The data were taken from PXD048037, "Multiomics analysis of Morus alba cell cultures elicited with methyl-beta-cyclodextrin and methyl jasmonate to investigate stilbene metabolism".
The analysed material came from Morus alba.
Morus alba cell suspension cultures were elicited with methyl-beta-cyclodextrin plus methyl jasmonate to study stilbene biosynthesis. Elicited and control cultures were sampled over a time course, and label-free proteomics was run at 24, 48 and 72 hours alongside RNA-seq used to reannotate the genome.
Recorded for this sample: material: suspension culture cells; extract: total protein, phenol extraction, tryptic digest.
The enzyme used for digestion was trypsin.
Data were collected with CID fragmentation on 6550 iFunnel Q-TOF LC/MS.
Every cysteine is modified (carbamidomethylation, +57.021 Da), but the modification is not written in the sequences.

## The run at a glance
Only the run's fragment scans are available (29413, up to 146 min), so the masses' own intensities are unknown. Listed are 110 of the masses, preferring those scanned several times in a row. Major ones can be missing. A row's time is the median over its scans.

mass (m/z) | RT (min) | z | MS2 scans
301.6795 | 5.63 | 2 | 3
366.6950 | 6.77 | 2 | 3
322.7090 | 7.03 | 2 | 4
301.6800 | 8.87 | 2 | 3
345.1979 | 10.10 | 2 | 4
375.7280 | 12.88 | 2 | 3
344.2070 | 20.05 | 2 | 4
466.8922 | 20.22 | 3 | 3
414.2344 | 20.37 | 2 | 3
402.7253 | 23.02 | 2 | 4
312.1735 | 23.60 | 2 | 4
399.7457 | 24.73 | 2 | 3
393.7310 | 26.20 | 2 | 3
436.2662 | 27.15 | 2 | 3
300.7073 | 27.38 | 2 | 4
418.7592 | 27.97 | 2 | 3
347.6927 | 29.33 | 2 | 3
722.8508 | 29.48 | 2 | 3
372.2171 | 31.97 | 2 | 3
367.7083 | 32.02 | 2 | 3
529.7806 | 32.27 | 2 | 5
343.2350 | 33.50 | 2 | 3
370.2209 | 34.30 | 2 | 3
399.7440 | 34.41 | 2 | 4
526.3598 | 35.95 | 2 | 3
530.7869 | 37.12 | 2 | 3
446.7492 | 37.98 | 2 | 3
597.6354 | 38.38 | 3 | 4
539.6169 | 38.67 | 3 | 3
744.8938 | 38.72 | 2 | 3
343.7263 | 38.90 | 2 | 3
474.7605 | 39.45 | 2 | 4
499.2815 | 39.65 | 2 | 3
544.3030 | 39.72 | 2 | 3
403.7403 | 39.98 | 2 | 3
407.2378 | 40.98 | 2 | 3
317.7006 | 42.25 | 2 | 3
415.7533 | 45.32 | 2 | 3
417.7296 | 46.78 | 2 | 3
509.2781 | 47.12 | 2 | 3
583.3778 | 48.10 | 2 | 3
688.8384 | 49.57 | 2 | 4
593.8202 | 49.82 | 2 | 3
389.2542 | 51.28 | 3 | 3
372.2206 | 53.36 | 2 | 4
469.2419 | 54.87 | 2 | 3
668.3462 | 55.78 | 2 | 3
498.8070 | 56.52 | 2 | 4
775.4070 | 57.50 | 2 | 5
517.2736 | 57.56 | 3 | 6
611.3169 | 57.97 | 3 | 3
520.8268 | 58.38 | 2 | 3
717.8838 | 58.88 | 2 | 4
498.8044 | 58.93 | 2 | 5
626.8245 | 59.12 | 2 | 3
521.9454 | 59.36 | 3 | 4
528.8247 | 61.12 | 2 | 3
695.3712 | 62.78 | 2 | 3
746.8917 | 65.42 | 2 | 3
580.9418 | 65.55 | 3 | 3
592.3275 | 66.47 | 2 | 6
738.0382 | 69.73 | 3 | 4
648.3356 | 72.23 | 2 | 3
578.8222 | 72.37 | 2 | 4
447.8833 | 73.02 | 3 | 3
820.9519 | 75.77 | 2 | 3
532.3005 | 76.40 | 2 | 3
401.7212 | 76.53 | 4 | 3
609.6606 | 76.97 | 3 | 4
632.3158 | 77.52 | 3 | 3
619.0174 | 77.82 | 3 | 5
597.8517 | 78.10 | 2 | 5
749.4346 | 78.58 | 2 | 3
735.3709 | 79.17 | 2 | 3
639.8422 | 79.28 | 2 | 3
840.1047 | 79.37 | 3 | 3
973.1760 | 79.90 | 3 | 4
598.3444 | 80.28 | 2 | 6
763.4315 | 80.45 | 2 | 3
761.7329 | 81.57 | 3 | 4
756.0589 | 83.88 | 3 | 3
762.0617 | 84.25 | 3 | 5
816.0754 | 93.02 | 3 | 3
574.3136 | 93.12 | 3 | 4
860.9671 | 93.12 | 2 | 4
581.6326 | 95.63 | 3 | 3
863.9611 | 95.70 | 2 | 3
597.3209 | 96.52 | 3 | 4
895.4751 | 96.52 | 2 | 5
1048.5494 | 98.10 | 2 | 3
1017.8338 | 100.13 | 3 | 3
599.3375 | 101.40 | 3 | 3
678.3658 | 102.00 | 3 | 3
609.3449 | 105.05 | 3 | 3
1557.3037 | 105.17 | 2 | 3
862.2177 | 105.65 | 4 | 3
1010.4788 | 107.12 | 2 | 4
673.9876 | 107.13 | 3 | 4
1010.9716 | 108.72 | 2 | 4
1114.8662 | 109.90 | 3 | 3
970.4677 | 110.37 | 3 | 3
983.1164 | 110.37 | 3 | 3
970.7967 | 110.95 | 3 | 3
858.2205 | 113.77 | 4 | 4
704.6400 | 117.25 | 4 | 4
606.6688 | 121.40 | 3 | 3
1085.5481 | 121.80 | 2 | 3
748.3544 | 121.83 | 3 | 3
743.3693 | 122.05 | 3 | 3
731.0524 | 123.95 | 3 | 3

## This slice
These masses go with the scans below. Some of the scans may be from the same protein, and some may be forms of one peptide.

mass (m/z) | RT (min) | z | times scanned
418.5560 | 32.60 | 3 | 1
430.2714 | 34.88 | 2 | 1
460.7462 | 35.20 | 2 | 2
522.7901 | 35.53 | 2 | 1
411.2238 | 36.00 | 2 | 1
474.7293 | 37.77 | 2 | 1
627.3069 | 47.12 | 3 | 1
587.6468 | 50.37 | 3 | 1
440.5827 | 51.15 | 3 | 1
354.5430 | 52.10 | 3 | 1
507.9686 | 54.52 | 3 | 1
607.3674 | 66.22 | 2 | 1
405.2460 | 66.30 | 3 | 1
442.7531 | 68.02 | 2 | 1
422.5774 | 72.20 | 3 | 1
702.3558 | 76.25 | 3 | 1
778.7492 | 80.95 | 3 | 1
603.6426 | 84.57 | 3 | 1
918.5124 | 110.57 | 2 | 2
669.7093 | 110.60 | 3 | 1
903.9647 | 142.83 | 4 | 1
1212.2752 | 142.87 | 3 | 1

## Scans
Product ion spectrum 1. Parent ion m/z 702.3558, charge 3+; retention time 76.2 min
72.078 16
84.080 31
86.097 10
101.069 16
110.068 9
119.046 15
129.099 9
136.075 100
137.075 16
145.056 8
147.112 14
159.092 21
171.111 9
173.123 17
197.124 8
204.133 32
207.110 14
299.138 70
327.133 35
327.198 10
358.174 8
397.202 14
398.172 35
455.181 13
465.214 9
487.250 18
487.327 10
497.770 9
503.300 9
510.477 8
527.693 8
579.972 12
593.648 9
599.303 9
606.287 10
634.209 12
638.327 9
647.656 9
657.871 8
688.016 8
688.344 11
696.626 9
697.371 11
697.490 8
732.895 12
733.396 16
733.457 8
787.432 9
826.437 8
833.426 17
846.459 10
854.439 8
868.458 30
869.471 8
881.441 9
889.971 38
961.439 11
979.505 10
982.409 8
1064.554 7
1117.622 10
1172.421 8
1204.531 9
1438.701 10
Rank 1: YYAGWADK(carb)IHGLTVPADGK
Certainty: very low, 35%
From: aldehyde dehydrogenase (NAD(+)) (L484_014994, W9RMT5, Morus notabilis), if the peptide is right
Peak identities:
147.11: y1
204.13: y2
487.25: y5
497.77: y10^2
697.37: y13^2
732.90: y14^2
854.44: y16^2
889.97: y17^2
327.13: b2
398.17: b3
881.44: y17-NH3^2
299.14: a2
171.11: internal GL
358.17: internal ADK(carb)
72.08: imm V
84.08: imm K-NH3
86.10: imm L/I
110.07: imm H
136.08: imm Y
159.09: imm W
733.40: y14^2 iso1

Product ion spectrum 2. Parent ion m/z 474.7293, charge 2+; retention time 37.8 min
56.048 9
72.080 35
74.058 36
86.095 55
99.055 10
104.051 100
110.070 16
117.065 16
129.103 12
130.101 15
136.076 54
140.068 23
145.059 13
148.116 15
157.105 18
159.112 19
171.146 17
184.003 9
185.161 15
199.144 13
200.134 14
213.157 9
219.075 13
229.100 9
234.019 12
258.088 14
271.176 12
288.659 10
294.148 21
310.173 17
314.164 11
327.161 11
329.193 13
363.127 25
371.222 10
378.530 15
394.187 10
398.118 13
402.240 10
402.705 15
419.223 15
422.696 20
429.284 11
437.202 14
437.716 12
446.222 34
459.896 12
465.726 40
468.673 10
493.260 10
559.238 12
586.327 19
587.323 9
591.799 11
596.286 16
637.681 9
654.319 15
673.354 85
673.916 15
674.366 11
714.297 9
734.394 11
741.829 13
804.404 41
Rank 1: GSMSLYYK
Certainty: high, 95%
From: Epidermis-specific secreted glycoprotein EP1 (L484_018656, W9SNF9, Morus notabilis)
Peak identities:
310.17: y2
586.33: y4
673.35: y5
804.40: y6
402.71: y6^2
446.22: y7^2
145.06: b2
363.13: b4
129.10: y1-H2O
394.19: y6-NH3^2
258.09: b3-H2O
117.07: a2
465.73: precursor-H2O^2
86.10: imm L/I
104.05: imm M
136.08: imm Y

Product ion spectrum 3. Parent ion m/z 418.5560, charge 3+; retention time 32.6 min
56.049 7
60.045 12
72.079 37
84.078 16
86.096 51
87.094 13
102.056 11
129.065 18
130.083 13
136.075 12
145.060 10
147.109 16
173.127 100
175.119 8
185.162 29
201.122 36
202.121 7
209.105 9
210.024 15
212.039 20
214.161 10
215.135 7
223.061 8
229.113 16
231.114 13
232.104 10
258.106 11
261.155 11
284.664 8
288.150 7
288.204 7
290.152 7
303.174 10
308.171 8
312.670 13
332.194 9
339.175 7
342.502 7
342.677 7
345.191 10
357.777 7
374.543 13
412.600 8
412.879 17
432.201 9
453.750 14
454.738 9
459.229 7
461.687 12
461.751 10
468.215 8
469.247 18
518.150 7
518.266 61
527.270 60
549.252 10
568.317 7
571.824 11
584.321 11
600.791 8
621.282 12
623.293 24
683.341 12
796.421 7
Rank 1: SLEQLDVAHNK
Certainty: very high, 99%
From: Cell wall hydroxyproline-rich glycoprotein (L484_024423, W9S7U2, Morus notabilis)
Peak identities:
261.16: y2
469.25: y4
568.32: y5
284.66: y5^2
683.34: y6
796.42: y7
527.27: y9^2
201.12: b2
130.08: y1-NH3
453.75: y8-H2O^2
518.27: y9-H2O^2
60.05: a1
173.13: a2
412.88: precursor-NH3^3
258.11: internal EQ
308.17: internal VAH
72.08: imm V
86.10: imm L/I
102.06: imm E

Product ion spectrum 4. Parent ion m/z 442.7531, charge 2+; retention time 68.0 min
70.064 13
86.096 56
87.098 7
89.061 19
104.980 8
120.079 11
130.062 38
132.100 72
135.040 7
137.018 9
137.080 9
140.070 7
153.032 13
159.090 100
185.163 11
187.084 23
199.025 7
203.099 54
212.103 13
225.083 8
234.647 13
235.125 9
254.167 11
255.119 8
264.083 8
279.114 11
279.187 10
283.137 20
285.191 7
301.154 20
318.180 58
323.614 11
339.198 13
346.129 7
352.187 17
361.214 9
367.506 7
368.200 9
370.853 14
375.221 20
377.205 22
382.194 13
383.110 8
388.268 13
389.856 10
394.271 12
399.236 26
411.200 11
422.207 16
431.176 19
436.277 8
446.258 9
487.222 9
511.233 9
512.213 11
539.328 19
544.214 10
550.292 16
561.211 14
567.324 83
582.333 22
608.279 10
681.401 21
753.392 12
Rank 1: LK(carb)NPAWL
Certainty: low, 45%
Not ruled out: (carb)-LKNPAWL (low, 40%)
The fragments leave the site open.
From: aldehyde dehydrogenase (NAD(+)) (L484_014994, W9RMT5, Morus notabilis)
Peak identities, assuming the first:
132.10: y1
318.18: y2
285.19: b2
399.24: b3
567.32: b5
377.21: b6^2
550.29: b5-NH3
368.20: b6-H2O^2
539.33: a5
212.10: internal NP
283.14: internal NPA
70.06: imm P
86.10: imm L/I
159.09: imm W
87.10: imm L/I iso1

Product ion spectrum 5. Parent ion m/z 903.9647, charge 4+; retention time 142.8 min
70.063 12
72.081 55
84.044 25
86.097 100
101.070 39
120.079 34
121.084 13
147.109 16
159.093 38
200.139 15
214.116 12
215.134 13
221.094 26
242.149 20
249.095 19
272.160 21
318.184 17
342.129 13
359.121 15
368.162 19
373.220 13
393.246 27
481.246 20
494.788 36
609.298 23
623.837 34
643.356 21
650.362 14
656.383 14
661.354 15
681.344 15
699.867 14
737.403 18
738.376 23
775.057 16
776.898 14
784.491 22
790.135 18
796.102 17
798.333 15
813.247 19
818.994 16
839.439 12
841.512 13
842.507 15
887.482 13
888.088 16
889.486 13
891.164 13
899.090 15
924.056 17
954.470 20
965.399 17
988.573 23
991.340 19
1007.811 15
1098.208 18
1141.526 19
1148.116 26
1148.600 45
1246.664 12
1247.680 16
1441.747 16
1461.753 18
Rank 1: GYFIQPTVFSNVQDDMLIAQDEIFGPVQSILK
Certainty: high, 90%
From: aldehyde dehydrogenase (NAD(+)) (L484_014994, W9RMT5, Morus notabilis)
Peak identities:
784.49: y7
841.51: y8
988.57: y9
494.79: y9^2
737.40: y13^2
221.09: b2
368.16: b3
481.25: b4
609.30: b5
359.12: internal QDD
70.06: imm P
72.08: imm V
84.04: imm E-H2O
86.10: imm L/I
101.07: imm Q
120.08: imm F

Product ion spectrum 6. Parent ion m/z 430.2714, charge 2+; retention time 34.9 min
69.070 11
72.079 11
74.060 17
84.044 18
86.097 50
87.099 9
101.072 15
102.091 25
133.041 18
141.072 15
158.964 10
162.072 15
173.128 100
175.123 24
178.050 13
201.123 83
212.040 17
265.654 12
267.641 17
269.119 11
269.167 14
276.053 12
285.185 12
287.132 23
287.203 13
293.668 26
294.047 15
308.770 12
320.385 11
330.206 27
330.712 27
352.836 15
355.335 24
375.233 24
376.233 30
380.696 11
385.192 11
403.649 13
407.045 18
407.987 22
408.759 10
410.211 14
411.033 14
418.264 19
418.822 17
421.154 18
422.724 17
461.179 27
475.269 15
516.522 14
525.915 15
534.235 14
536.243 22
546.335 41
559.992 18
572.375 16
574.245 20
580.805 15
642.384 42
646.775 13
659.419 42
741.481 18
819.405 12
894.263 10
Rank 1: TVLK(carb)SLR
Certainty: high, 90%
From: 60S ribosomal protein L30 (L484_022535, W9R537, Morus notabilis)
Peak identities:
375.23: y3
546.34: y4
659.42: y5
201.12: b2
642.38: y5-NH3
74.06: a1
173.13: a2
72.08: imm V
86.10: imm L/I
87.10: imm L/I iso1

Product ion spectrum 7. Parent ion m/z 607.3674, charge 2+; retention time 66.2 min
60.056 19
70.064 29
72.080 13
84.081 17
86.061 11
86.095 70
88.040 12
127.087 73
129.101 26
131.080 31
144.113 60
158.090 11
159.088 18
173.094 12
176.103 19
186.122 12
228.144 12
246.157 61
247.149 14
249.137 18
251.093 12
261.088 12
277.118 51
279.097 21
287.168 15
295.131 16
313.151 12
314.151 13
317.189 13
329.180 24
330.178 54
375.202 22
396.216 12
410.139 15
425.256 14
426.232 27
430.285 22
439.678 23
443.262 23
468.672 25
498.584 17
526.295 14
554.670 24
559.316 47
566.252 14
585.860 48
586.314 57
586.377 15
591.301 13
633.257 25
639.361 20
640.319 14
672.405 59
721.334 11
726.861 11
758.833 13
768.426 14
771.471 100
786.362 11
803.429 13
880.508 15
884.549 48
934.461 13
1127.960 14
Rank 1: TGK(carb)IVLELAAR
Certainty: moderate, 65%
Not ruled out: (carb)-TGKIVLELAAR (very low, 25%)
The fragments leave the site open.
From: aldehyde dehydrogenase (NAD(+)) (L484_014994, W9RMT5, Morus notabilis)
Peak identities, assuming the first:
246.16: y2
317.19: y3
430.29: y4
559.32: y5
672.41: y6
771.47: y7
884.55: y8
330.18: b3
443.26: b4
158.09: y1-NH3
228.14: y2-H2O
313.15: b3-NH3
425.26: b4-H2O
426.23: b4-NH3
880.51: b8-NH3
131.08: a2
72.08: imm V
86.10: imm L/I

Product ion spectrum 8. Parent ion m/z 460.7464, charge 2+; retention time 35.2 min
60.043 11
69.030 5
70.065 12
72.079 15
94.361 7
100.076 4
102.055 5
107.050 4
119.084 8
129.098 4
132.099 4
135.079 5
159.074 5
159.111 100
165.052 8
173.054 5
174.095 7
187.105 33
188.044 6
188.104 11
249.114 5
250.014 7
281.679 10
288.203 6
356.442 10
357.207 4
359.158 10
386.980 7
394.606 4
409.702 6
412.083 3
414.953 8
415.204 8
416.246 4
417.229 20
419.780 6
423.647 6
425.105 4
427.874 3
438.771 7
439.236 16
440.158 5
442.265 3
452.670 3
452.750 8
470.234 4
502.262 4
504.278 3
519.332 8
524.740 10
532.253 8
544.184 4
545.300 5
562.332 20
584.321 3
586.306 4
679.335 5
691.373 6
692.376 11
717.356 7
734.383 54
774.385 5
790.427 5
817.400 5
Rank 1: SVGDPFK(carb)K
Certainty: moderate, 70%
Not ruled out: SVGDPFKK(carb) (very low, 15%)
The fragments leave the site open.
From: aldehyde dehydrogenase (NAD(+)) (L484_014994, W9RMT5, Morus notabilis)
Peak identities, assuming the first:
562.33: y4
734.38: y6
417.23: y7^2
187.11: b2
359.16: b4
774.39: b7
545.30: y4-NH3
717.36: y6-NH3
60.04: a1
159.11: a2
173.05: internal GD
70.07: imm P
72.08: imm V

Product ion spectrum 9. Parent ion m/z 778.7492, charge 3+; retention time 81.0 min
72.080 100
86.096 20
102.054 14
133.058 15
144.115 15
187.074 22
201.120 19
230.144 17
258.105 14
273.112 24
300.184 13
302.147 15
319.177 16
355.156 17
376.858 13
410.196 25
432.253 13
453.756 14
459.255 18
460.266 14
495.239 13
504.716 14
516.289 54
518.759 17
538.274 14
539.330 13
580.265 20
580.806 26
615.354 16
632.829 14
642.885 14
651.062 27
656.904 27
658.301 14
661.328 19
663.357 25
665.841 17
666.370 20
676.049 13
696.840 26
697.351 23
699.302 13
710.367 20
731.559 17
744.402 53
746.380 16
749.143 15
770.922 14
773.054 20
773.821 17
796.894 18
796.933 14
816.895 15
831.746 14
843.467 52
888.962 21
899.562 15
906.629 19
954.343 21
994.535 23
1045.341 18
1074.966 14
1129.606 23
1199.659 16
Rank 1: K(carb)FPHIPGTDVAGEVVEVGQGVR
Certainty: low, 40%
From: Putative quinone-oxidoreductase-like protein (L484_015814, W9RLQ1, Morus notabilis), if the peptide is right
Peak identities:
516.29: y5
615.35: y6
744.40: y7
843.47: y8
1199.66: y12
319.18: b2
666.37: b5
518.76: b9^2
696.84: b13^2
746.38: b14^2
302.15: b2-NH3
144.12: a1
72.08: imm V
86.10: imm L/I
102.05: imm E

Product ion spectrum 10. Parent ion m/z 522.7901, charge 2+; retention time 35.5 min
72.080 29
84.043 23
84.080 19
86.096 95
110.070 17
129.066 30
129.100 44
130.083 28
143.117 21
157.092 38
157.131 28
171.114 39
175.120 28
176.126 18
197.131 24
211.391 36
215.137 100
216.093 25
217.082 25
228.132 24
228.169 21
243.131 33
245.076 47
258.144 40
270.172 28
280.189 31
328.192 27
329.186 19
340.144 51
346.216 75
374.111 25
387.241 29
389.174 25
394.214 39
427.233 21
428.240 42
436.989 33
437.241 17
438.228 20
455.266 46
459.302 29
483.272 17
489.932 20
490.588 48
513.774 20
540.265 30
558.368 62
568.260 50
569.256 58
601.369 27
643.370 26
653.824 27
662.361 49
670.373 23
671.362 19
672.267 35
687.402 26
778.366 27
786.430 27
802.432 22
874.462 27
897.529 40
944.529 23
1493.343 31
Rank 1: EIDEVIK(carb)R
Certainty: high, 90%
From: aldehyde dehydrogenase (NAD(+)) (L484_014994, W9RMT5, Morus notabilis)
Peak identities:
175.12: y1
346.22: y2
459.30: y3
558.37: y4
687.40: y5
802.43: y6
243.13: b2
329.19: y2-NH3
670.37: y5-NH3
340.14: b3-H2O
568.26: b5-H2O
215.14: a2
513.77: precursor-H2O^2
72.08: imm V
84.04: imm E-H2O
86.10: imm L/I

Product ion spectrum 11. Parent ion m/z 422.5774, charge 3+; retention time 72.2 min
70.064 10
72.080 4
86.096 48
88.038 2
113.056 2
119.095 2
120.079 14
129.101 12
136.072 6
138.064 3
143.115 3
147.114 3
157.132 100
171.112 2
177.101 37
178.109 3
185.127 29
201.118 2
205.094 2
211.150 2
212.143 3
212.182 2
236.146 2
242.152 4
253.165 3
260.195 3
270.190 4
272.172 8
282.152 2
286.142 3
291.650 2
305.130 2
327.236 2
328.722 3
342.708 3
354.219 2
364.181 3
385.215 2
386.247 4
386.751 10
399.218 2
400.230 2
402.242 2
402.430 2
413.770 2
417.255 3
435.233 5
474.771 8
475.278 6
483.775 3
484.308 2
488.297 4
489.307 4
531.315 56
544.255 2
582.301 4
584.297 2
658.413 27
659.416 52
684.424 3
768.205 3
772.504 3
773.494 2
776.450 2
Rank 1: GFLRPLFYPR
Certainty: high, 95%
From: Putative quinone-oxidoreductase-like protein (L484_015814, W9RLQ1, Morus notabilis)
Peak identities:
272.17: y2
435.23: y3
582.30: y4
291.65: y4^2
474.77: y7^2
531.32: y8^2
205.09: b2
684.42: b6
342.71: b6^2
177.10: a2
70.06: imm P
86.10: imm L/I
120.08: imm F

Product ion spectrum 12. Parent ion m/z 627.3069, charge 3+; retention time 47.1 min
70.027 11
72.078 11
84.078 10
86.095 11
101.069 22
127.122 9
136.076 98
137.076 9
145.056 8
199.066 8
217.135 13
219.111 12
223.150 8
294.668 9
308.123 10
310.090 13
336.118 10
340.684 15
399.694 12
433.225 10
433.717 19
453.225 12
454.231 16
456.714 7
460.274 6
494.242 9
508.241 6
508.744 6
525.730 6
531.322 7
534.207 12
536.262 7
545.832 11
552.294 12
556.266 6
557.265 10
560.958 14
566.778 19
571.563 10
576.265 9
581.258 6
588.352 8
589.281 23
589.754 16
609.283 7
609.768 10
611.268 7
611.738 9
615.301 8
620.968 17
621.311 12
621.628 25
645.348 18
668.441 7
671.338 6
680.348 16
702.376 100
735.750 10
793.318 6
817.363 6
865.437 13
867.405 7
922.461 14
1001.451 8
Rank 1: LMHAVQYS(fo)GYGGGAEALK
Certainty: moderate, 80%
Not ruled out: LMHAVQYNGYGGGAEALK isolated at M+1 (very low, 5%)
The fragments do not clearly separate these candidates.
From: a variant or close relative of Putative quinone-oxidoreductase-like protein (L484_015814, W9RLQ1, Morus notabilis), if the peptide is right
Peak identities, assuming the first:
460.27: y4
531.32: y5
294.67: y6^2
645.35: y7
702.38: y8
865.44: y9
433.23: y9^2
922.46: y10
453.23: b4
552.29: b5
680.35: b6
340.68: b6^2
508.24: b9^2
867.41: b17^2
581.26: b10-NH3^2
609.28: b11-H2O^2
609.77: b11-NH3^2
217.14: a2
621.31: precursor-H2O^3
621.63: precursor-NH3^3
336.12: internal YS(fo)G
72.08: imm V
86.10: imm L/I
101.07: imm Q
136.08: imm Y
508.74: b9^2 iso1

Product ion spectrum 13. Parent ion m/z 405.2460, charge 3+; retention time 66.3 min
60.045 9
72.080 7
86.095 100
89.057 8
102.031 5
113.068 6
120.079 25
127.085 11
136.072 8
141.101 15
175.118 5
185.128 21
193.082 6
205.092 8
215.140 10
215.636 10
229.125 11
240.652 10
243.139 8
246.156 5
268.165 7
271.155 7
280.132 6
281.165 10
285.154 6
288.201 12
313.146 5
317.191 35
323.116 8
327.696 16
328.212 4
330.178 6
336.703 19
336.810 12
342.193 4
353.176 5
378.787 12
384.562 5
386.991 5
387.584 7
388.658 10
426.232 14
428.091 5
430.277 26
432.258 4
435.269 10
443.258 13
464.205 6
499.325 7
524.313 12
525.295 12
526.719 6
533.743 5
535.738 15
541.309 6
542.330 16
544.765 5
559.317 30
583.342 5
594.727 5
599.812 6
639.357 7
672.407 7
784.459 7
Rank 1: (carb)-TGKIVLELAAR
Certainty: low, 45%
Not ruled out: TGK(carb)IVLELAAR (very low, 35%)
The fragments leave the site open.
From: aldehyde dehydrogenase (NAD(+)) (L484_014994, W9RMT5, Morus notabilis)
Peak identities, assuming the first:
175.12: y1
246.16: y2
317.19: y3
430.28: y4
559.32: y5
672.41: y6
336.70: y6^2
330.18: b3
443.26: b4
542.33: b5
328.21: b6^2
784.46: b7
229.13: y2-NH3
541.31: y5-H2O
271.16: y5-H2O^2
327.70: y6-H2O^2
313.15: b3-NH3
426.23: b4-NH3
524.31: b5-H2O
525.30: b5-NH3
185.13: internal LA
72.08: imm V
86.10: imm L/I

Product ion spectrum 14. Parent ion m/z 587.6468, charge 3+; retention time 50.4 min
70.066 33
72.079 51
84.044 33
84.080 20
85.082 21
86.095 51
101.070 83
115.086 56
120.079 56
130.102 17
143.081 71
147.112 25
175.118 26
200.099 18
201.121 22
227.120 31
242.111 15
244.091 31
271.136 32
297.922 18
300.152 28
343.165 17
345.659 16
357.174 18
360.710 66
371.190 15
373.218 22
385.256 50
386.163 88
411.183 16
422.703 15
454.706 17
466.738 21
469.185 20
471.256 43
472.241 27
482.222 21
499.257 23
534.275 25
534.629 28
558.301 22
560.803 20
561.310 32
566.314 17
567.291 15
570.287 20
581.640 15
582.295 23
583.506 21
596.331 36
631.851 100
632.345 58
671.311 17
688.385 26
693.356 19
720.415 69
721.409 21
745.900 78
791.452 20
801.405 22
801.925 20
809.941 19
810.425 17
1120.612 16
Rank 1: AAQDIAATDLAPTHPIR
Certainty: very high, 99%
From: 14-3-3e protein (A0A0G2SJA8, Morus alba)
Peak identities:
175.12: y1
385.26: y3
720.42: y6
360.71: y6^2
791.45: y7
1120.61: y10
560.80: y10^2
596.33: y11^2
631.85: y12^2
688.39: y13^2
745.90: y14^2
809.94: y15^2
143.08: b2
271.14: b3
386.16: b4
499.26: b5
570.29: b6
801.41: y15-NH3^2
482.22: b5-NH3
115.09: a2
471.26: a5
581.64: precursor-H2O^3
244.09: internal QD
357.17: internal QDI
371.19: internal DIAA
70.07: imm P
84.04: imm Q-NH3
86.10: imm L/I
101.07: imm Q

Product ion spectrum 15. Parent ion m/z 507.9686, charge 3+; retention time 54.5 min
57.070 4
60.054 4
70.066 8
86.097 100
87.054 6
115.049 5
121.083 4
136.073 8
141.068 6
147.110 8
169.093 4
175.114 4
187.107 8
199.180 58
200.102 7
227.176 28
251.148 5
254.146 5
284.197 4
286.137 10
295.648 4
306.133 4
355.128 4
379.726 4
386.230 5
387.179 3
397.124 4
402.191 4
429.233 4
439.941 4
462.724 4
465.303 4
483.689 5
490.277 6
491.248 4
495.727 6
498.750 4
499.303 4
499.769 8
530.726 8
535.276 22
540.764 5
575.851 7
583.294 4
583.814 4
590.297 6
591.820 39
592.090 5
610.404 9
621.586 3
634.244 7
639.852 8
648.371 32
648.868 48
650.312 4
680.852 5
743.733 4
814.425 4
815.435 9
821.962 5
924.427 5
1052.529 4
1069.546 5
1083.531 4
Rank 1: LIIIANNCPPLRK
Certainty: high, 90%
From: 60S ribosomal protein L30 (L484_022535, W9R537, Morus notabilis)
Peak identities:
610.40: y5
499.77: y8^2
1069.55: y9
535.28: y9^2
591.82: y10^2
648.37: y11^2
227.18: b2
491.25: y8-NH3^2
1052.53: y9-NH3
639.85: y11-NH3^2
199.18: a2
70.07: imm P
86.10: imm L/I
648.87: y11^2 iso1

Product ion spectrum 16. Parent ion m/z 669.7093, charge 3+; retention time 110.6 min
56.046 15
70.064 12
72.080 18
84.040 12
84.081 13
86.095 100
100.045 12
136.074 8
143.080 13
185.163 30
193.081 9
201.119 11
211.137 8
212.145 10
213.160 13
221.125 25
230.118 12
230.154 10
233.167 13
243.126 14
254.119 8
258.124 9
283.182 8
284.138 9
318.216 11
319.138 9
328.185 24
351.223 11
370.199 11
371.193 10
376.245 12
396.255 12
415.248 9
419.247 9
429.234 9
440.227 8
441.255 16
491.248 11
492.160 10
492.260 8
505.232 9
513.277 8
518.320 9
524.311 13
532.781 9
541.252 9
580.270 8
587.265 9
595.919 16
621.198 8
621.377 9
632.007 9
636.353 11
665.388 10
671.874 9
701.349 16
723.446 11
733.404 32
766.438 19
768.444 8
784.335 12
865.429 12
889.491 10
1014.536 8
Rank 1: VIDITPSPSAFLTFVTK(carb)K
Certainty: very low, 25%
Not ruled out: VIDITPSPSAFLTFVTKK(carb) (very low, 10%)
The fragments leave the site open.
From: Putative quinone-oxidoreductase-like protein (L484_015814, W9RLQ1, Morus notabilis), if the peptide is right
Peak identities, assuming the first:
318.22: y2
518.32: y4
665.39: y5
766.44: y6
733.40: y13^2
213.16: b2
328.19: b3
524.31: b5-H2O
185.16: a2
70.06: imm P
72.08: imm V
84.08: imm K-NH3
86.10: imm L/I

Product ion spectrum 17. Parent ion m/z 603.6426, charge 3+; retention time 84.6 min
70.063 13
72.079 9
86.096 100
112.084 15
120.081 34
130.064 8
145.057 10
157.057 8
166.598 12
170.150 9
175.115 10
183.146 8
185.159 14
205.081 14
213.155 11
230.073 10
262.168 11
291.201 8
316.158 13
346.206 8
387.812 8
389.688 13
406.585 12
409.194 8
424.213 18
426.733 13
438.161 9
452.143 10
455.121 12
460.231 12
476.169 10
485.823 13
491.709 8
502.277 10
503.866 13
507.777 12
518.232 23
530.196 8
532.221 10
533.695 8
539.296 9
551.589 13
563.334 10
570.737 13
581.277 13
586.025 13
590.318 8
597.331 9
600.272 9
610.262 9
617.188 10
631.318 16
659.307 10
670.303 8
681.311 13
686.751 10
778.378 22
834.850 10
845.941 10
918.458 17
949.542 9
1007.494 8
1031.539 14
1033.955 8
Rank 1: LFDKDLDAIFLNDNR
Certainty: high, 90%
From: Cell wall hydroxyproline-rich glycoprotein (L484_024423, W9S7U2, Morus notabilis)
Peak identities:
518.23: y4
631.32: y5
316.16: y5^2
778.38: y6
389.69: y6^2
424.21: b7^2
918.46: b8
1031.54: b9
86.10: imm L/I
120.08: imm F

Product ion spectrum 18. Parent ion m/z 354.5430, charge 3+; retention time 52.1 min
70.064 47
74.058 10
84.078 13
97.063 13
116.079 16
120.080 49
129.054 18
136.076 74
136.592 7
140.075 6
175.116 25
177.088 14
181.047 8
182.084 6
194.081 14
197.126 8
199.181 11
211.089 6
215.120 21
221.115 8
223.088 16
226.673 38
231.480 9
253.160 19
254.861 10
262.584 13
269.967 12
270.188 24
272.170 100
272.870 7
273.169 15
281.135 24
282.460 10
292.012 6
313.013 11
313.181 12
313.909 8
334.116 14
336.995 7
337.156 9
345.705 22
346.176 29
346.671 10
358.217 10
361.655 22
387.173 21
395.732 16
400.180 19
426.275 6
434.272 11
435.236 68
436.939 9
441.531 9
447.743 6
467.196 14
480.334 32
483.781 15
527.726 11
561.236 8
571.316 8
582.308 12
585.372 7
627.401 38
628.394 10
Compared with scan 11, this peptide measures about 204.10 Da lighter. Shared peaks include scan 11's y2, y3 and y4.
Rank 1: LRPLFYPR
Certainty: moderate, 80%
From: Putative quinone-oxidoreductase-like protein (L484_015814, W9RLQ1, Morus notabilis), if the peptide is right
Peak identities:
175.12: y1
272.17: y2
136.59: y2^2
435.24: y3
582.31: y4
270.19: b2
480.33: b4
627.40: b5
395.73: b6^2
358.22: internal PLF
70.06: imm P
120.08: imm F
136.08: imm Y

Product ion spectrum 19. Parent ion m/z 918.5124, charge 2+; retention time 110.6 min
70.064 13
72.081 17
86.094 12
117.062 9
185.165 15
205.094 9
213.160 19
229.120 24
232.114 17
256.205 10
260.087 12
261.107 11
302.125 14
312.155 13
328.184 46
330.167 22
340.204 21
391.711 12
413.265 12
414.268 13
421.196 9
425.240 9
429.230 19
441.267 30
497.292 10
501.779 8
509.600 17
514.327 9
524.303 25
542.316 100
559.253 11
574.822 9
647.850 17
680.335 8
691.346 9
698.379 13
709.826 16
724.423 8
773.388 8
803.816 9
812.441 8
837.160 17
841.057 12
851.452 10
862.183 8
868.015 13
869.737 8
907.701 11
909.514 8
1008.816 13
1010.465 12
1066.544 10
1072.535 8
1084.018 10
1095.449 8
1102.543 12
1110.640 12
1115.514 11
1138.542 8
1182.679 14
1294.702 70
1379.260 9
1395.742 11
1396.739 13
Rank 1: VIDITPSPSAFLTFVTK
Certainty: high, 90%
From: Putative quinone-oxidoreductase-like protein (L484_015814, W9RLQ1, Morus notabilis)
Peak identities:
1110.64: y10
1294.70: y12
647.85: y12^2
1395.74: y13
698.38: y13^2
812.44: y15^2
213.16: b2
328.18: b3
441.27: b4
542.32: b5
524.30: b5-H2O
185.17: a2
909.51: precursor-H2O^2
229.12: internal ID
312.16: internal DIT-H2O
330.17: internal DIT
70.06: imm P
72.08: imm V
86.09: imm L/I
1396.74: y13 iso1

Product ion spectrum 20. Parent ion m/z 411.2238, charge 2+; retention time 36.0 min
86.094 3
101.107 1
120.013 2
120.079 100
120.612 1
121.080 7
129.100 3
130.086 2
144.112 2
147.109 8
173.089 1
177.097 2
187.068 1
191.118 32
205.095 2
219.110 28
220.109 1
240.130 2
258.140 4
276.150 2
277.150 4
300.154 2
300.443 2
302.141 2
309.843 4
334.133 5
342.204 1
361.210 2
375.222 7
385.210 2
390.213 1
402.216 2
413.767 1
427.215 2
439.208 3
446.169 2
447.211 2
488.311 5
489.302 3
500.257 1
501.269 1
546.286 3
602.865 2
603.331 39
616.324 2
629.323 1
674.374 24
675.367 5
Rank 1: FADLVEK
Certainty: very high, 99%
From: aldehyde dehydrogenase (NAD(+)) (L484_014994, W9RMT5, Morus notabilis)
Peak identities:
276.15: y2
375.22: y3
488.31: y4
603.33: y5
674.37: y6
219.11: b2
334.13: b3
546.29: b5
129.10: y1-H2O
130.09: y1-NH3
258.14: y2-H2O
191.12: a2
402.22: precursor-H2O^2
300.15: internal ADL
86.09: imm L/I
101.11: imm K
120.08: imm F

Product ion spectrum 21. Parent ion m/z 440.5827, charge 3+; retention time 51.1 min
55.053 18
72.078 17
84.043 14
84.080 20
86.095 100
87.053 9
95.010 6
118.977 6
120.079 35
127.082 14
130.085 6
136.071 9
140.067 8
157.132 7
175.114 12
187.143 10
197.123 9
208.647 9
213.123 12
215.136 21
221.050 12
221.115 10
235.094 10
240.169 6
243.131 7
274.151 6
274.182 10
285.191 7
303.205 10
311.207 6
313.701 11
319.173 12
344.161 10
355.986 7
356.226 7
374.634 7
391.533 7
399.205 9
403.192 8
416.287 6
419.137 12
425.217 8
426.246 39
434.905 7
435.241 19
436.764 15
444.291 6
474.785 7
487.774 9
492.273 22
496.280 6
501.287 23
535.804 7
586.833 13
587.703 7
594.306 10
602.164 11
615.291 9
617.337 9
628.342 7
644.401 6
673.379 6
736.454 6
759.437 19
Rank 1: FK(carb)EIDEVIKR
Certainty: high, 90%
From: aldehyde dehydrogenase (NAD(+)) (L484_014994, W9RMT5, Morus notabilis)
Peak identities:
644.40: y5
759.44: y6
436.76: y7^2
501.29: y8^2
586.83: y9^2
319.17: b2
403.19: b6^2
313.70: y5-H2O^2
492.27: y8-H2O^2
434.91: precursor-NH3^3
72.08: imm V
84.08: imm K-NH3
86.10: imm L/I
120.08: imm F

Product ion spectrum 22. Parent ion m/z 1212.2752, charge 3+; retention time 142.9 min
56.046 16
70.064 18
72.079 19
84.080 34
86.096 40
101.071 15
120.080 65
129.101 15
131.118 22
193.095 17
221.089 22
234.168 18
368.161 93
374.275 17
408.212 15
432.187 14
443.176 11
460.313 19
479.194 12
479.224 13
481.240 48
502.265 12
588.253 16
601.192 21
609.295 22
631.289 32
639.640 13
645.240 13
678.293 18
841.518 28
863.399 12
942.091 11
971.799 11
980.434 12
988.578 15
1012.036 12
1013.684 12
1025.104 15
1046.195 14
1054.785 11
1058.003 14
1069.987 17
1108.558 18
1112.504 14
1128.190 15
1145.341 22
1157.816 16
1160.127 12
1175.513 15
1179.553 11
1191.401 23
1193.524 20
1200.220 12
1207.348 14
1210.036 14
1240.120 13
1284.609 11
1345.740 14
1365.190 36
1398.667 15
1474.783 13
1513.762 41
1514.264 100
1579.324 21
Rank 1: GYFIQPTVFSNVQDDMLIAQDEIFGPVQSILK with a sodium ion in place of a proton (+21.982 Da) (unlocalised)
Certainty: low, 40%
From: aldehyde dehydrogenase (NAD(+)) (L484_014994, W9RMT5, Morus notabilis), if the peptide is right
Peak identities:
460.31: y4
841.52: y8
988.58: y9
1345.74: y12
1365.19: y24^2
1513.76: y27^2
221.09: b2
368.16: b3
481.24: b4
609.30: b5
129.10: y1-H2O
193.10: a2
70.06: imm P
72.08: imm V
84.08: imm K-NH3
86.10: imm L/I
101.07: imm Q
120.08: imm F
1514.26: y27^2 iso1

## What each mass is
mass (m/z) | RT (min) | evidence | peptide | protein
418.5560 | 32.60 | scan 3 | SLEQLDVAHNK | Cell wall hydroxyproline-rich glycoprotein (W9S7U2)
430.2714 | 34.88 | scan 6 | TVLK(carb)SLR | 60S ribosomal protein L30 (W9R537)
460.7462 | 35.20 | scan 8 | SVGDPFK(carb)K (site uncertain) | aldehyde dehydrogenase (NAD(+)) (W9RMT5)
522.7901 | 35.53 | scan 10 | EIDEVIK(carb)R | aldehyde dehydrogenase (NAD(+)) (W9RMT5)
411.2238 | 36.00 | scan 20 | FADLVEK | aldehyde dehydrogenase (NAD(+)) (W9RMT5)
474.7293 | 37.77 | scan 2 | GSMSLYYK | Epidermis-specific secreted glycoprotein EP1 (W9SNF9)
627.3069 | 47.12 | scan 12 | LMHAVQYS(fo)GYGGGAEALK (uncertain) | a variant or close relative of Putative quinone-oxidoreductase-like protein (W9RLQ1), if the peptide is right
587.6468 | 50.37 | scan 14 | AAQDIAATDLAPTHPIR | 14-3-3e protein (A0A0G2SJA8)
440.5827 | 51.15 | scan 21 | FK(carb)EIDEVIKR | aldehyde dehydrogenase (NAD(+)) (W9RMT5)
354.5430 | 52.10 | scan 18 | LRPLFYPR (uncertain) | Putative quinone-oxidoreductase-like protein (W9RLQ1), if the peptide is right
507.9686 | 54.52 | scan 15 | LIIIANNCPPLRK | 60S ribosomal protein L30 (W9R537)
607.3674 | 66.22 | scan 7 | TGK(carb)IVLELAAR (site uncertain) | aldehyde dehydrogenase (NAD(+)) (W9RMT5)
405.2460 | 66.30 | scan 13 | (carb)-TGKIVLELAAR (site uncertain) | aldehyde dehydrogenase (NAD(+)) (W9RMT5)
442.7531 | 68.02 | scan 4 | LK(carb)NPAWL (site uncertain) | aldehyde dehydrogenase (NAD(+)) (W9RMT5)
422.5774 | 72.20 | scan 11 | GFLRPLFYPR | Putative quinone-oxidoreductase-like protein (W9RLQ1)
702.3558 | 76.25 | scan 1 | YYAGWADK(carb)IHGLTVPADGK (only a guess) | aldehyde dehydrogenase (NAD(+)) (W9RMT5), if the peptide is right
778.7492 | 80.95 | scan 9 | K(carb)FPHIPGTDVAGEVVEVGQGVR (only a guess) | Putative quinone-oxidoreductase-like protein (W9RLQ1), if the peptide is right
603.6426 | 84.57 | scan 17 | LFDKDLDAIFLNDNR | Cell wall hydroxyproline-rich glycoprotein (W9S7U2)
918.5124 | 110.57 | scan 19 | VIDITPSPSAFLTFVTK | Putative quinone-oxidoreductase-like protein (W9RLQ1)
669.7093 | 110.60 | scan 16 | VIDITPSPSAFLTFVTK(carb)K (only a guess) | Putative quinone-oxidoreductase-like protein (W9RLQ1), if the peptide is right
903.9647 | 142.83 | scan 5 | GYFIQPTVFSNVQDDMLIAQDEIFGPVQSILK | aldehyde dehydrogenase (NAD(+)) (W9RMT5)
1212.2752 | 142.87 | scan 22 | GYFIQPTVFSNVQDDMLIAQDEIFGPVQSILK + a sodium ion in place of a proton (+21.982 Da) (site open) (only a guess) | aldehyde dehydrogenase (NAD(+)) (W9RMT5), if the peptide is right

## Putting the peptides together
- Scans 3 and 17: 2 peptides of Cell wall hydroxyproline-rich glycoprotein (L484_024423, W9S7U2, Morus notabilis). These scans cover residues 190-204 and 290-300 of its 789 residues.
- Scans 4, 5, 7, 8, 10, 13, 20 and 21: 7 peptides of aldehyde dehydrogenase (NAD(+)) (L484_014994, W9RMT5, Morus notabilis). These scans cover residues 136-142, 294-304, 375-382, 423-464 and 540-546 of its 546 residues. Scans 1 and 22 may belong here too.
- Scans 6 and 15: 2 peptides of 60S ribosomal protein L30 (L484_022535, W9R537, Morus notabilis). These scans cover residues 33-39 and 45-57 of its 112 residues.
- Scans 11 and 19: 2 peptides of Putative quinone-oxidoreductase-like protein (L484_015814, W9RLQ1, Morus notabilis). These scans cover residues 60-69 and 253-269 of its 335 residues. Scans 9, 12, 16 and 18 may belong here too.